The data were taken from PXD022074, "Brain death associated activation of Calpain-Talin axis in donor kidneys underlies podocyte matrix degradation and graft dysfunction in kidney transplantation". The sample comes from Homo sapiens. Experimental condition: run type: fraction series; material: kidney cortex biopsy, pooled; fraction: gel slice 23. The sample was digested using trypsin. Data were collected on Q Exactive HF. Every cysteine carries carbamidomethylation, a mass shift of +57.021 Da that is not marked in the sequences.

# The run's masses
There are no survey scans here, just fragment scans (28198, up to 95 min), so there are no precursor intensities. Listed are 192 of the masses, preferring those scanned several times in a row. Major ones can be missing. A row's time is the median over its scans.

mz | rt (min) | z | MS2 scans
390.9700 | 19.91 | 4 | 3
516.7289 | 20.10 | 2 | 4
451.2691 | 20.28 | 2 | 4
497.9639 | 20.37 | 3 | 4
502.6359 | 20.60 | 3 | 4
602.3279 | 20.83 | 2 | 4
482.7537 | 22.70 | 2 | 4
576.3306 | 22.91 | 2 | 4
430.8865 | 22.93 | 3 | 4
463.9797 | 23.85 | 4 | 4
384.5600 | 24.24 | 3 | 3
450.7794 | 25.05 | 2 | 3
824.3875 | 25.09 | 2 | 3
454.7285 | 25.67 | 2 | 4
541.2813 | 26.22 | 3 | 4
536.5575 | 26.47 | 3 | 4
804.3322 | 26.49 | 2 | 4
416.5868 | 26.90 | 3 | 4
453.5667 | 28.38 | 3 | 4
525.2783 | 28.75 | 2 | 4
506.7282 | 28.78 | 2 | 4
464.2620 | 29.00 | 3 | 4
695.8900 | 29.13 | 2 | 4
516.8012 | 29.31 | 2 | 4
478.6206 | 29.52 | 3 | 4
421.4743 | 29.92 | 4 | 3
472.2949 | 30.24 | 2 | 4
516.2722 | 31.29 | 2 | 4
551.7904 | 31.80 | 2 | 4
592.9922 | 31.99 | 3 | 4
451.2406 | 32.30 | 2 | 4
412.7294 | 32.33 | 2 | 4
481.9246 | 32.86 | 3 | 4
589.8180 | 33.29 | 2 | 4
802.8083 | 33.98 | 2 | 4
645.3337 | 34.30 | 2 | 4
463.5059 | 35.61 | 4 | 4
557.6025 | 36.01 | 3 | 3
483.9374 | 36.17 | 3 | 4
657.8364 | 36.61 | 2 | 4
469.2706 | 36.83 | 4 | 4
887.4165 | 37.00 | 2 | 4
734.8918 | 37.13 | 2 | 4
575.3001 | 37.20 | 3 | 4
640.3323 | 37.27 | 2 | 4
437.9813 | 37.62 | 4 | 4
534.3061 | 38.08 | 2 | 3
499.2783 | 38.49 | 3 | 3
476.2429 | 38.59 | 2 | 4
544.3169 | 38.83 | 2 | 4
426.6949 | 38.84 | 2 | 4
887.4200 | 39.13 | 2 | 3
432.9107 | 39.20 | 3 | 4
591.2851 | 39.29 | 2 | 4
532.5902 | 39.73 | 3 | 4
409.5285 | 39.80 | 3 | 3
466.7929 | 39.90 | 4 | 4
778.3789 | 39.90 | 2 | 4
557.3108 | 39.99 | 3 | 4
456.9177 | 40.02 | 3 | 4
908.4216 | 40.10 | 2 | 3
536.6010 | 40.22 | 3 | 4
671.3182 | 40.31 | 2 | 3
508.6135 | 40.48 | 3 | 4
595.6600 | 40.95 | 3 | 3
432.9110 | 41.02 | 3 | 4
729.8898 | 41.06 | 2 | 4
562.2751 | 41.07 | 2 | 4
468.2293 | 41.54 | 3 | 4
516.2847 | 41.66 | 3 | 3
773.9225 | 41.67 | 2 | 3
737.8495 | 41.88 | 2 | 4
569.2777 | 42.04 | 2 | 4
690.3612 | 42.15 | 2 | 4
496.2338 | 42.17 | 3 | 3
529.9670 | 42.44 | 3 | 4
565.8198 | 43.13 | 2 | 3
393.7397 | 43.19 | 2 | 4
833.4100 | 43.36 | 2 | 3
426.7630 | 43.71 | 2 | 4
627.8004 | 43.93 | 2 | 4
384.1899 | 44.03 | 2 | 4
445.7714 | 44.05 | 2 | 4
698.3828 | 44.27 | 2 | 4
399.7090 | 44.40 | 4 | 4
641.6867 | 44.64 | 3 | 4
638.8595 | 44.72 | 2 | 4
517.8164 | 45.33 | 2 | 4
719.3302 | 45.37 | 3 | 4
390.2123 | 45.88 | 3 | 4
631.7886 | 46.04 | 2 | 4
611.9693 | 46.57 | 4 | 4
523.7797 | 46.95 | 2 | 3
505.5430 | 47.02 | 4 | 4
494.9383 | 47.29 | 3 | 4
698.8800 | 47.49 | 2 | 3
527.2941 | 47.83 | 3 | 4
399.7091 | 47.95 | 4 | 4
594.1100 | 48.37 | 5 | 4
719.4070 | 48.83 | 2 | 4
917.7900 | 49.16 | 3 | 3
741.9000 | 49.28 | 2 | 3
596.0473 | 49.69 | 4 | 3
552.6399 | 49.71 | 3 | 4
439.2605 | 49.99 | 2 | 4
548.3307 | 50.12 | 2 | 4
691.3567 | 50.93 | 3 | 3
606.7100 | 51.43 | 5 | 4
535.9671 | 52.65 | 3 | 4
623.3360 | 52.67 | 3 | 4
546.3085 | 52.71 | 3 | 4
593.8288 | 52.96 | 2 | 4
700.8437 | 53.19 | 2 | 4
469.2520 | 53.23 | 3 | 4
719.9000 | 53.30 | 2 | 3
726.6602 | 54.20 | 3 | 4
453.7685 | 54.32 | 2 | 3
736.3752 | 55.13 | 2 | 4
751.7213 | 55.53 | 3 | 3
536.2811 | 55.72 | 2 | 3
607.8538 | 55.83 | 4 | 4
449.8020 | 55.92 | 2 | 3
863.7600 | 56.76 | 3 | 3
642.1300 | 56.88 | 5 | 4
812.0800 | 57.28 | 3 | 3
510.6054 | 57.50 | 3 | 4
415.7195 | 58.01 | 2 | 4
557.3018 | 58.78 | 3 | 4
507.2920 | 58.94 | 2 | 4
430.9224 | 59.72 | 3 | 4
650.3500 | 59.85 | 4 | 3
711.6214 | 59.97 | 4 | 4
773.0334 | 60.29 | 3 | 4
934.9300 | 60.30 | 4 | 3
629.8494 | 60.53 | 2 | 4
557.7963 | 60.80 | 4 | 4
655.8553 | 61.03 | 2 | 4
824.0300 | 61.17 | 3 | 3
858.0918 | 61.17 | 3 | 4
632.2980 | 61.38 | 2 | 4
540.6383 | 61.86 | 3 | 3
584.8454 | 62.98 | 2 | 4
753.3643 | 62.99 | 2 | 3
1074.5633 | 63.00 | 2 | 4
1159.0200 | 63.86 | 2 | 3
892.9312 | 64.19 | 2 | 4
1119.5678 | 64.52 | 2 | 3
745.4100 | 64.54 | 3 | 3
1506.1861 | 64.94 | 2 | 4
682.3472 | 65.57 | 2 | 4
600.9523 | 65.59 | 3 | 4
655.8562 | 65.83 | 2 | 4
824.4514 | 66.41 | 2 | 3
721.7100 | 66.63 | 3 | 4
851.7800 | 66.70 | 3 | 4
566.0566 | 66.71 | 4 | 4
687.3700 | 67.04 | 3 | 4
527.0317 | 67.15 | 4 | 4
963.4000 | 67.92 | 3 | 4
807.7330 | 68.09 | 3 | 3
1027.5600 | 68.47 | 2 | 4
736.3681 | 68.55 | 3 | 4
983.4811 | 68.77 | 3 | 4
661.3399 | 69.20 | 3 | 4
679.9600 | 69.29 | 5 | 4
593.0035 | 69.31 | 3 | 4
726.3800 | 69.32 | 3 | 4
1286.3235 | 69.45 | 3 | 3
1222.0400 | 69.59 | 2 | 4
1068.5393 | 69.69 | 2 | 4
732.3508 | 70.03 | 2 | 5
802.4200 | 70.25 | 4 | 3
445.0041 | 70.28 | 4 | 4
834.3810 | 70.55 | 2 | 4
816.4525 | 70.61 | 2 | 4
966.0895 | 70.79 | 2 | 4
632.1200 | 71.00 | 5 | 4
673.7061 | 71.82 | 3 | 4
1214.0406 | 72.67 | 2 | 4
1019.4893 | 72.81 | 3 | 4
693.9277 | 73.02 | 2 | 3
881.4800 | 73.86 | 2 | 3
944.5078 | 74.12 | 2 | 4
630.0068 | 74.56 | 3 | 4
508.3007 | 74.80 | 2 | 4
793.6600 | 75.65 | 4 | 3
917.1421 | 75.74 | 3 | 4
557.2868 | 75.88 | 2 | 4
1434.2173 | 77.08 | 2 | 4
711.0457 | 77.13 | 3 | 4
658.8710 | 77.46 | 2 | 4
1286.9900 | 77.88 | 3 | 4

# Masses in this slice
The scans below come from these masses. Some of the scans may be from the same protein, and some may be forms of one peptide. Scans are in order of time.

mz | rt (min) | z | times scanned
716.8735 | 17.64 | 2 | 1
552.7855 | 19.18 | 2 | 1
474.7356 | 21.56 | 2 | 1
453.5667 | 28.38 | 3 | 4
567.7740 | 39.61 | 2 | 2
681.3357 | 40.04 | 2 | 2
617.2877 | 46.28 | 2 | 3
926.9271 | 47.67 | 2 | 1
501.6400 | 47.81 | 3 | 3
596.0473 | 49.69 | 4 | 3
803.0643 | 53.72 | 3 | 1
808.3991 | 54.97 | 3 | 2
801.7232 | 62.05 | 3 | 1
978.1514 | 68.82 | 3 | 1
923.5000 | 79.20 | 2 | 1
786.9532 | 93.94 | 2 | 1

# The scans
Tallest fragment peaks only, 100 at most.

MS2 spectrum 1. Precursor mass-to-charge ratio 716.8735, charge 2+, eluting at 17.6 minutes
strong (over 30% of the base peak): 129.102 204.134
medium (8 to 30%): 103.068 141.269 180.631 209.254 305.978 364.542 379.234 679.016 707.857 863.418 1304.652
Candidate: KAIQESNDTNKGK
Confidence: highly likely, 90%
Annotated peaks:
204.134 → y2
863.418 → y8
1304.652 → y12
129.102 → y1-H2O
707.857 → parent-H2O++

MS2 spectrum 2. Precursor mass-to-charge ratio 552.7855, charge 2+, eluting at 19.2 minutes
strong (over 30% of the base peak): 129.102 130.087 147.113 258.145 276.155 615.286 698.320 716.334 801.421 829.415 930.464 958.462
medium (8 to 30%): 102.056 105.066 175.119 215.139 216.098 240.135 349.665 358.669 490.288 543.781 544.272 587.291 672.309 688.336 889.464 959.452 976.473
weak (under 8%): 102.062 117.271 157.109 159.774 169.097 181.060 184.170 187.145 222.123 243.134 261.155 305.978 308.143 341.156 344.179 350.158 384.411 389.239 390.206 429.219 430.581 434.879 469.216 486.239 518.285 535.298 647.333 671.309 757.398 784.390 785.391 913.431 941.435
Candidate: RASNGETLEK
Confidence: almost certain, 99%
Annotated peaks:
147.113 → y1
276.155 → y2
389.239 → y3
490.288 → y4
429.219 → b4
486.239 → b5
615.286 → b6
308.143 → b6++
716.334 → b7
358.669 → b7++
829.415 → b8
958.462 → b9
129.102 → y1-H2O
130.087 → y1-NH3
258.145 → y2-H2O
469.216 → b5-NH3
698.320 → b7-H2O
349.665 → b7-H2O++
350.158 → b7-NH3++
941.435 → b9-NH3
587.291 → a6
688.336 → a7
801.421 → a8
930.464 → a9
543.781 → parent-H2O++
544.272 → parent-NH3++
187.145 → internal-TL-CO
215.139 → internal-TL
243.134 → internal-LE
344.179 → internal-ETL
102.056 → immonium E

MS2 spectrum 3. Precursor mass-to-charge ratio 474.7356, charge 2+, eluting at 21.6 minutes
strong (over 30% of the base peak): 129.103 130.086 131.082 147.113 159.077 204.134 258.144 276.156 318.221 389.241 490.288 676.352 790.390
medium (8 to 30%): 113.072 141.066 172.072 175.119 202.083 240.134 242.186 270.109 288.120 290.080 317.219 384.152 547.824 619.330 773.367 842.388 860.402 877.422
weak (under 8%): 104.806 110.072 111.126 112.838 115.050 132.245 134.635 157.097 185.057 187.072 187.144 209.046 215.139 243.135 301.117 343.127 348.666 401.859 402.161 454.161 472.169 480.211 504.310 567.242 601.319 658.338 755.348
Against scan 2, the neutral mass is about 156.10 Da lighter. Shared peaks include scan 2's y1, y2, y3 and y4.
Candidate: ASNGETLEK
Confidence: almost certain, 99%
Annotated peaks:
147.113 → y1
276.156 → y2
389.241 → y3
490.288 → y4
619.330 → y5
676.352 → y6
790.390 → y7
877.422 → y8
159.077 → b2
129.103 → y1-H2O
130.086 → y1-NH3
258.144 → y2-H2O
601.319 → y5-H2O
658.338 → y6-H2O
773.367 → y7-NH3
860.402 → y8-NH3
141.066 → b2-H2O
131.082 → a2
172.072 → internal-NG
187.072 → internal-GE
187.144 → internal-TL-CO
202.083 → internal-SN
215.139 → internal-TL
243.135 → internal-LE
270.109 → internal-GET-H2O
288.120 → internal-GET
301.117 → internal-NGE
402.161 → internal-NGET

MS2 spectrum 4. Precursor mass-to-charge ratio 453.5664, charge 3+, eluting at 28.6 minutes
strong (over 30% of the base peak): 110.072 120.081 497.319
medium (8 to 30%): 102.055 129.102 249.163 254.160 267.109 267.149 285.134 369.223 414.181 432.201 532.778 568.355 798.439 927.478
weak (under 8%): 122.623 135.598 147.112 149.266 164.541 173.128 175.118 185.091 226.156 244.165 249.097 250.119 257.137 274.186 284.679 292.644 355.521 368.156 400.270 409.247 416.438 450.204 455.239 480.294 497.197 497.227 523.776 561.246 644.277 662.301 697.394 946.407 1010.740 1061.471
Candidate: FFHETEAPRPK
Confidence: almost certain, 99%
Annotated peaks:
147.112 → y1
244.165 → y2
400.270 → y3
497.319 → y4
249.163 → y4++
568.355 → y5
284.679 → y5++
697.394 → y6
798.439 → y7
927.478 → y8
532.778 → y9++
355.521 → y9+++
432.201 → b3
561.246 → b4
662.301 → b5
129.102 → y1-H2O
226.156 → y2-H2O
480.294 → y4-NH3
455.239 → y8-H2O++
523.776 → y9-H2O++
644.277 → b5-H2O
267.149 → a2
249.097 → internal-HE-H2O
254.160 → internal-PR
257.137 → internal-FH-CO
267.109 → internal-HE
285.134 → internal-FH
368.156 → internal-HET
497.197 → internal-HETE
102.055 → immonium E
110.072 → immonium H
120.081 → immonium F

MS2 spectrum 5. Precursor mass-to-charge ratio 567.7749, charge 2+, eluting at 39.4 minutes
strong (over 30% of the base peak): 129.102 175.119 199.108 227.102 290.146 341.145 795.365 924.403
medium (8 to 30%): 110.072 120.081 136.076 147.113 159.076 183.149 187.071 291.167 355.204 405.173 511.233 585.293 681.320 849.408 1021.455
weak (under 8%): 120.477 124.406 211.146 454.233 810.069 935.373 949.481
Candidate: LPENLYN(+0.98)DR
Confidence: almost certain, 99%
Annotated peaks:
175.119 → y1
290.146 → y2
405.173 → y3
681.320 → y5
795.365 → y6
924.403 → y7
1021.455 → y8
511.233 → y8++
211.146 → b2
454.233 → b4
183.149 → a2
199.108 → internal-PE-CO
227.102 → internal-PE
341.145 → internal-PEN
136.076 → immonium Y

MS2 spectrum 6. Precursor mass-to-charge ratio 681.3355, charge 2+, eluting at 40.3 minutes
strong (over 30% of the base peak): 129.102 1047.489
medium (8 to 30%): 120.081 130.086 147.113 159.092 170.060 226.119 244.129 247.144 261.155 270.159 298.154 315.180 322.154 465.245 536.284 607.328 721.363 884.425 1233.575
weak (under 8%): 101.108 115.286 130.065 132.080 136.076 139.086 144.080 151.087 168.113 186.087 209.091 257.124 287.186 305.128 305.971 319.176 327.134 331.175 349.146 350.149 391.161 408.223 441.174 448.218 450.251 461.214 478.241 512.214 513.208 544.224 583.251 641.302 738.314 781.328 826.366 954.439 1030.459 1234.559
Candidate: KWYYNAAGFNK
Confidence: almost certain, 99%
Annotated peaks:
147.113 → y1
261.155 → y2
408.223 → y3
465.245 → y4
536.284 → y5
607.328 → y6
721.363 → y7
884.425 → y8
1047.489 → y9
1233.575 → y10
315.180 → b2
478.241 → b3
641.302 → b4
954.439 → b8
129.102 → y1-H2O
130.086 → y1-NH3
244.129 → y2-NH3
448.218 → y4-NH3
1030.459 → y9-NH3
298.154 → b2-NH3
461.214 → b3-NH3
738.314 → b5-NH3
101.108 → a1
287.186 → a2
450.251 → a3
186.087 → internal-NA
257.124 → internal-NAA
322.154 → internal-WY-CO
327.134 → internal-YY
350.149 → internal-WY
441.174 → internal-YYN
512.214 → internal-YYNA
120.081 → immonium F
136.076 → immonium Y
159.092 → immonium W

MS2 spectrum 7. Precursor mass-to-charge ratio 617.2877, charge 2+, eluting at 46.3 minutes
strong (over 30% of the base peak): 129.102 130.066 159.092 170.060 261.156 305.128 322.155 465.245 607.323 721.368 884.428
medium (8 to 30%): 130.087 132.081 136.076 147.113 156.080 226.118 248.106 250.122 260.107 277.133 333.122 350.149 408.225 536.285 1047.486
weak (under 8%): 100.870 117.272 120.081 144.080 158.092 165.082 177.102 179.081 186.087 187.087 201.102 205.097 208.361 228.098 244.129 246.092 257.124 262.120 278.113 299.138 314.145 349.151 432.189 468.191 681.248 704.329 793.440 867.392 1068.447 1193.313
Against scan 6, this peptide measures about 128.10 Da lighter. Shared peaks include that scan's y2, y3, y4, y5, y6, y7, y8 and y9. Shifted by that mass: that scan's b3 to 350.149 (b2 here).
Candidate: WYYNAAGFNK
Confidence: almost certain, 99%
Annotated peaks:
147.113 → y1
261.156 → y2
408.225 → y3
465.245 → y4
536.285 → y5
607.323 → y6
721.368 → y7
884.428 → y8
1047.486 → y9
350.149 → b2
129.102 → y1-H2O
130.087 → y1-NH3
244.129 → y2-NH3
704.329 → y7-NH3
867.392 → y8-NH3
322.155 → a2
158.092 → internal-NA-CO
177.102 → internal-GF-CO
186.087 → internal-NA
205.097 → internal-GF
257.124 → internal-NAA
262.120 → internal-FN
278.113 → internal-YN
314.145 → internal-NAAG
349.151 → internal-YNA
120.081 → immonium F
136.076 → immonium Y
159.092 → immonium W

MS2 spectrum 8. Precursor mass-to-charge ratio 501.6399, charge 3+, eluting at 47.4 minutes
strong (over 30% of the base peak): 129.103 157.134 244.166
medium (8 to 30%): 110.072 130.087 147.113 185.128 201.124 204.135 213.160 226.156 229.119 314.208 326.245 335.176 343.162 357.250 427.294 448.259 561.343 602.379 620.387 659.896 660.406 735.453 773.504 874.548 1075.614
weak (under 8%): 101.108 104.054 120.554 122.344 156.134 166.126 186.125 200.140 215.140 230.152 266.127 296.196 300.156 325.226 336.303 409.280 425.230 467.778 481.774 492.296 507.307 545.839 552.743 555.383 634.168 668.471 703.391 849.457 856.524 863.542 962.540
Candidate: ALDLNLKHQILPK
Confidence: almost certain, 99%
Annotated peaks:
147.113 → y1
244.166 → y2
357.250 → y3
735.453 → y6
863.542 → y7
545.839 → y9++
602.379 → y10++
659.896 → y11++
185.128 → b2
300.156 → b3
129.103 → y1-H2O
130.087 → y1-NH3
226.156 → y2-H2O
157.134 → a2
343.162 → internal-DLN
492.296 → internal-HQIL
507.307 → internal-LKHQ
101.108 → immonium K
110.072 → immonium H

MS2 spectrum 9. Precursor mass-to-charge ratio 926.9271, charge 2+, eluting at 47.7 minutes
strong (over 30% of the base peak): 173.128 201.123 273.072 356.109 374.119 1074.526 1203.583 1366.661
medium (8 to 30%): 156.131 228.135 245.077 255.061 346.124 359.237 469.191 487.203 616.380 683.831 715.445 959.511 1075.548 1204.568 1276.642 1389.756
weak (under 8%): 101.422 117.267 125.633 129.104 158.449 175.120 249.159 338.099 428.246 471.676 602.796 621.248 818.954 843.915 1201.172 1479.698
Candidate: (+42.01)-DDTIYEDEDVKEAIR
Confidence: more likely than not, 70%
Annotated peaks:
175.120 → y1
359.237 → y3
616.380 → y5
715.445 → y6
959.511 → y8
1074.526 → y9
1203.583 → y10
1366.661 → y11
683.831 → y11++
273.072 → b2
374.119 → b3
487.203 → b4
255.061 → b2-H2O
356.109 → b3-H2O
469.191 → b4-H2O
245.077 → a2
346.124 → a3

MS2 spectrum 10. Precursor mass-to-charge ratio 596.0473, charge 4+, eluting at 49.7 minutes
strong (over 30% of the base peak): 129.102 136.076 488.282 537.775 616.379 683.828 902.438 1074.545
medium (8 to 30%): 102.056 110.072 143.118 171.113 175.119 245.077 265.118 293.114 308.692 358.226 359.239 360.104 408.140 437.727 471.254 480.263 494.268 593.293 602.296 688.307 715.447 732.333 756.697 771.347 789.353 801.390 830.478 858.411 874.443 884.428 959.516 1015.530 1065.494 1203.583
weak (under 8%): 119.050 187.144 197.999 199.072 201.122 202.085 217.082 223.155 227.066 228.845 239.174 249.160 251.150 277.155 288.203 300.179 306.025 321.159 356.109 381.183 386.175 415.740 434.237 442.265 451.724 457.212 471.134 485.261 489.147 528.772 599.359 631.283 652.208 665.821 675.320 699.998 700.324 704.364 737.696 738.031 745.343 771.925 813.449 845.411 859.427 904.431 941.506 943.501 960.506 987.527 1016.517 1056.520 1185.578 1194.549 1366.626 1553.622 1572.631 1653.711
Candidate: LGLMRDDTIYEDEDVKEAIR
Confidence: almost certain, 99%
Annotated peaks:
175.119 → y1
288.203 → y2
359.239 → y3
488.282 → y4
616.379 → y5
308.692 → y5++
715.447 → y6
358.226 → y6++
830.478 → y7
415.740 → y7++
959.516 → y8
480.263 → y8++
1074.545 → y9
537.775 → y9++
1203.583 → y10
602.296 → y10++
683.828 → y11++
699.998 → y17+++
737.696 → y18+++
756.697 → y19+++
171.113 → b2
801.390 → b7
902.438 → b8
451.724 → b8++
1015.530 → b9
471.254 → y4-NH3
599.359 → y5-NH3
300.179 → y5-NH3++
813.449 → y7-NH3
941.506 → y8-H2O
1056.520 → y9-H2O
528.772 → y9-H2O++
1185.578 → y10-H2O
593.293 → y10-H2O++
675.320 → y11-NH3++
884.428 → b8-H2O
143.118 → a2
874.443 → a8
987.527 → a9
199.072 → internal-DT-H2O
217.082 → internal-DT
227.066 → internal-ED-H2O
245.077 → internal-ED
249.160 → internal-IY-CO
265.118 → internal-YE-CO
277.155 → internal-IY
293.114 → internal-YE
360.104 → internal-DED
408.140 → internal-YED
442.265 → internal-KEAI
489.147 → internal-EDED
102.056 → immonium E
136.076 → immonium Y
738.031 → y18+++ isotope

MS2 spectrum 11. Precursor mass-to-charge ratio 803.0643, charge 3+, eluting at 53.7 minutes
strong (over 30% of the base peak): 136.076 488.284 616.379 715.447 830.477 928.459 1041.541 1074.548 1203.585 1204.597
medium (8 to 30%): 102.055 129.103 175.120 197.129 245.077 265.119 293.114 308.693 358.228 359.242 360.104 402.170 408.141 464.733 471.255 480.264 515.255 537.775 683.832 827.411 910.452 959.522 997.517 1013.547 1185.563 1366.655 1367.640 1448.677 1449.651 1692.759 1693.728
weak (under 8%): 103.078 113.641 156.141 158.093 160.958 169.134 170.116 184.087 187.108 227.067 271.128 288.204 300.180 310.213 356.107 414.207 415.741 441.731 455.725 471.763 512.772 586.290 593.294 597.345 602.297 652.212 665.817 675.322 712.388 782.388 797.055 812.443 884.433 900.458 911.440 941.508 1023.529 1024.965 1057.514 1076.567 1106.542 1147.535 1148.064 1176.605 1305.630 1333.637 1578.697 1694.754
Against scan 10, this peptide measures about 26.01 Da heavier. The peaks in common include that scan's y7++, y8, y8++, y9, y9++, y10, y10++ and y11++. Shifted by that mass, divided by the ion's charge: that scan's b2 to 197.129, b7 to 827.411, b8 to 928.459, b8++ to 464.733, b9 to 1041.541.
Candidate: (+26.02)-LGLMRDDTIYEDEDVKEAIR
Confidence: highly likely, 90%
Annotated peaks:
175.120 → y1
288.204 → y2
359.242 → y3
488.284 → y4
616.379 → y5
308.693 → y5++
715.447 → y6
358.228 → y6++
830.477 → y7
415.741 → y7++
959.522 → y8
480.264 → y8++
1074.548 → y9
537.775 → y9++
1203.585 → y10
602.297 → y10++
1366.655 → y11
683.832 → y11++
197.129 → b2
310.213 → b3
712.388 → b6
827.411 → b7
414.207 → b7++
928.459 → b8
464.733 → b8++
1041.541 → b9
1204.597 → b10
1333.637 → b11
1448.677 → b12
1692.759 → b14
158.093 → y1-NH3
471.255 → y4-NH3
300.180 → y5-NH3++
941.508 → y8-H2O
1057.514 → y9-NH3
1185.563 → y10-H2O
593.294 → y10-H2O++
675.322 → y11-NH3++
782.388 → y13-NH3++
910.452 → b8-H2O
911.440 → b8-NH3
455.725 → b8-H2O++
1023.529 → b9-H2O
169.134 → a2
900.458 → a8
1013.547 → a9
1176.605 → a10
797.055 → parent-H2O+++
227.067 → internal-ED-H2O
245.077 → internal-ED
265.119 → internal-YE-CO
293.114 → internal-YE
360.104 → internal-DED
408.141 → internal-YED
102.055 → immonium E
136.076 → immonium Y

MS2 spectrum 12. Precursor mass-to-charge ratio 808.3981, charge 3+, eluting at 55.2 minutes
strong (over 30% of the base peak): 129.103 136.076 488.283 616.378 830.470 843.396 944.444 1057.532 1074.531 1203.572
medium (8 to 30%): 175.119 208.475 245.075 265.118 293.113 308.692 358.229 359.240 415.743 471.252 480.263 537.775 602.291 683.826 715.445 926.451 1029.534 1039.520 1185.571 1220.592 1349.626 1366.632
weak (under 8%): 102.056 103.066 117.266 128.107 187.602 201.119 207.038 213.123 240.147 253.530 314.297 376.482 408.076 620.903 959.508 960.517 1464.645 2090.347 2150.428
Against scan 10, this peptide measures about 42.01 Da heavier. The peaks in common include that scan's y7++, y8, y8++, y9, y9++, y10, y10++ and y11++. Shifted by that mass: that scan's b2 to 213.123, b7 to 843.396, b8 to 944.444, b9 to 1057.532.
Candidate: (+42.01)-LGLMRDDTIYEDEDVKEAIR
Confidence: highly likely, 85%
Annotated peaks:
175.119 → y1
359.240 → y3
488.283 → y4
616.378 → y5
308.692 → y5++
715.445 → y6
358.229 → y6++
830.470 → y7
415.743 → y7++
959.508 → y8
480.263 → y8++
1074.531 → y9
537.775 → y9++
1203.572 → y10
602.291 → y10++
1366.632 → y11
683.826 → y11++
213.123 → b2
843.396 → b7
944.444 → b8
1057.532 → b9
1220.592 → b10
1349.626 → b11
1464.645 → b12
471.252 → y4-NH3
1185.571 → y10-H2O
926.451 → b8-H2O
1039.520 → b9-H2O
128.107 → a1
1029.534 → a9
245.075 → internal-ED
265.118 → internal-YE-CO
293.113 → internal-YE
102.056 → immonium E
136.076 → immonium Y
960.517 → y8 isotope

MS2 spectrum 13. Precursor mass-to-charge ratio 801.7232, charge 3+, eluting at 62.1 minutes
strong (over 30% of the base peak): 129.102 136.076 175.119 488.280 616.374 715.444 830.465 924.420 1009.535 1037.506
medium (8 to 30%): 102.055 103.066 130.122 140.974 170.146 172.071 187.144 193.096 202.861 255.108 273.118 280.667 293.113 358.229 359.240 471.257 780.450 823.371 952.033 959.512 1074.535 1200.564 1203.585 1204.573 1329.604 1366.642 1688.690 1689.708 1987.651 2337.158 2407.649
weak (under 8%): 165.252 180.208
Relative to scan 10, this peptide measures about 21.99 Da heavier. Shared peaks include that scan's y4, y5, y6, y6++, y7, y8, y9 and y10. Shifted by that mass: scan 10's b7 to 823.371, b8 to 924.420, b9 to 1037.506.
Candidate: LGLMRDDTIYEDEDVKEAIR with a sodium ion in place of a proton (+21.982 Da); the site is not settled
Confidence: highly likely, 90%
Annotated peaks:
175.119 → y1
359.240 → y3
488.280 → y4
616.374 → y5
715.444 → y6
358.229 → y6++
830.465 → y7
959.512 → y8
1074.535 → y9
1203.585 → y10
1366.642 → y11
823.371 → b7
924.420 → b8
1037.506 → b9
1200.564 → b10
1329.604 → b11
1688.690 → b14
471.257 → y4-NH3
293.113 → internal-YE
102.055 → immonium E
136.076 → immonium Y
1689.708 → b14 isotope

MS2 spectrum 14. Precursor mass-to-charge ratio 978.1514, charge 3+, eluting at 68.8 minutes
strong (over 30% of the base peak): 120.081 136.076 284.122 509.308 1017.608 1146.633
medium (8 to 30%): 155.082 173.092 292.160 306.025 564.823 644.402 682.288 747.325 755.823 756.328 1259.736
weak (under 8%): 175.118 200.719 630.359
Candidate: (+26.02)-EQWTKYEEENFYLEPYLKEVIR
Confidence: about even, 40%
Annotated peaks:
175.118 → y1
644.402 → y5
1017.608 → y8
509.308 → y8++
1146.633 → y9
1259.736 → y10
630.359 → y10++
284.122 → b2
682.288 → b10++
755.823 → b11++
564.823 → y9-H2O++
747.325 → b11-NH3++
120.081 → immonium F
136.076 → immonium Y
756.328 → b11++ isotope

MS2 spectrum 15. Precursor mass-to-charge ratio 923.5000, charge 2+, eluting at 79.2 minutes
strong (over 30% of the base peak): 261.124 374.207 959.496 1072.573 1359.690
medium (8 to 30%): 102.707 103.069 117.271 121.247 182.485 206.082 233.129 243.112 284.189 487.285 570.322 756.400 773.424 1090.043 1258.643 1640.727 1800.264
Candidate: (+42.01)-FALITWIGENVSGLQR
Confidence: about even, 40%
Annotated peaks:
773.424 → y7
959.496 → y9
1072.573 → y10
1258.643 → y11
1359.690 → y12
261.124 → b2
374.207 → b3
487.285 → b4
243.112 → b2-H2O
570.322 → b5-H2O
756.400 → b6-H2O
233.129 → a2

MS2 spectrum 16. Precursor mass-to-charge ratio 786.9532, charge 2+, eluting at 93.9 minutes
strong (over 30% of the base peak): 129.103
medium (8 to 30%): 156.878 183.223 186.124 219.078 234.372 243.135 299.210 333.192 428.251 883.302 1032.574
Candidate: GKIELEETIKVWK
Confidence: highly likely, 90%
Annotated peaks:
333.192 → y2
1032.574 → y8
186.124 → b2
299.210 → b3
428.251 → b4
129.103 → y1-H2O

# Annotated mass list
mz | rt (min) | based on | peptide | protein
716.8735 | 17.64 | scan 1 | KAIQESNDTNKGK | C18orf32
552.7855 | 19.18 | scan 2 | RASNGETLEK | MIEN1
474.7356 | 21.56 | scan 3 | ASNGETLEK | MIEN1
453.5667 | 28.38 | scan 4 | FFHETEAPRPK | NDUFA6
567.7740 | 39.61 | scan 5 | LPENLYN(+0.98)DR | UQCRB
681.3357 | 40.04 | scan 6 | KWYYNAAGFNK | UQCRB
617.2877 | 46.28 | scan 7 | WYYNAAGFNK | UQCRB
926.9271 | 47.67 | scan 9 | (+42.01)-DDTIYEDEDVKEAIR (uncertain) | UQCRB, if the peptide is right
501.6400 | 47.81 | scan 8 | ALDLNLKHQILPK | UQCRB
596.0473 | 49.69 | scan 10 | LGLMRDDTIYEDEDVKEAIR | UQCRB
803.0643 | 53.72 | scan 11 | (+26.02)-LGLMRDDTIYEDEDVKEAIR | UQCRB
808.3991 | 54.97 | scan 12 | (+42.01)-LGLMRDDTIYEDEDVKEAIR | UQCRB
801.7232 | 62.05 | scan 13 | LGLMRDDTIYEDEDVKEAIR + a sodium ion in place of a proton (+21.982 Da) (site open) | UQCRB
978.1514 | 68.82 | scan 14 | (+26.02)-EQWTKYEEENFYLEPYLKEVIR (only a guess) | UQCRB, if the peptide is right
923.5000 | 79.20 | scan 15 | (+42.01)-FALITWIGENVSGLQR (only a guess) | COTL1, if the peptide is right
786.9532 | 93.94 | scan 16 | GKIELEETIKVWK | NDUFA6

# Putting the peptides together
- Scans 2 and 3: 2 peptides of Migration and invasion enhancer 1 (MIEN1, Q9BRT3). These scans cover residues 95-104 of its 115 residues.
- Scans 4 and 16: 2 peptides of NADH dehydrogenase [ubiquinone] 1 alpha subcomplex subunit 6 (NDUFA6, P56556). These scans cover residues 86-98 and 106-116 of its 128 residues.
- Scans 5, 6, 7, 8, 10, 11, 12 and 13: 5 peptides of Cytochrome b-c1 complex subunit 7 (UQCRB, P14927). These scans cover residues 19-49, 51-59 and 66-78 of its 111 residues. Scans 9 and 14 may belong here too.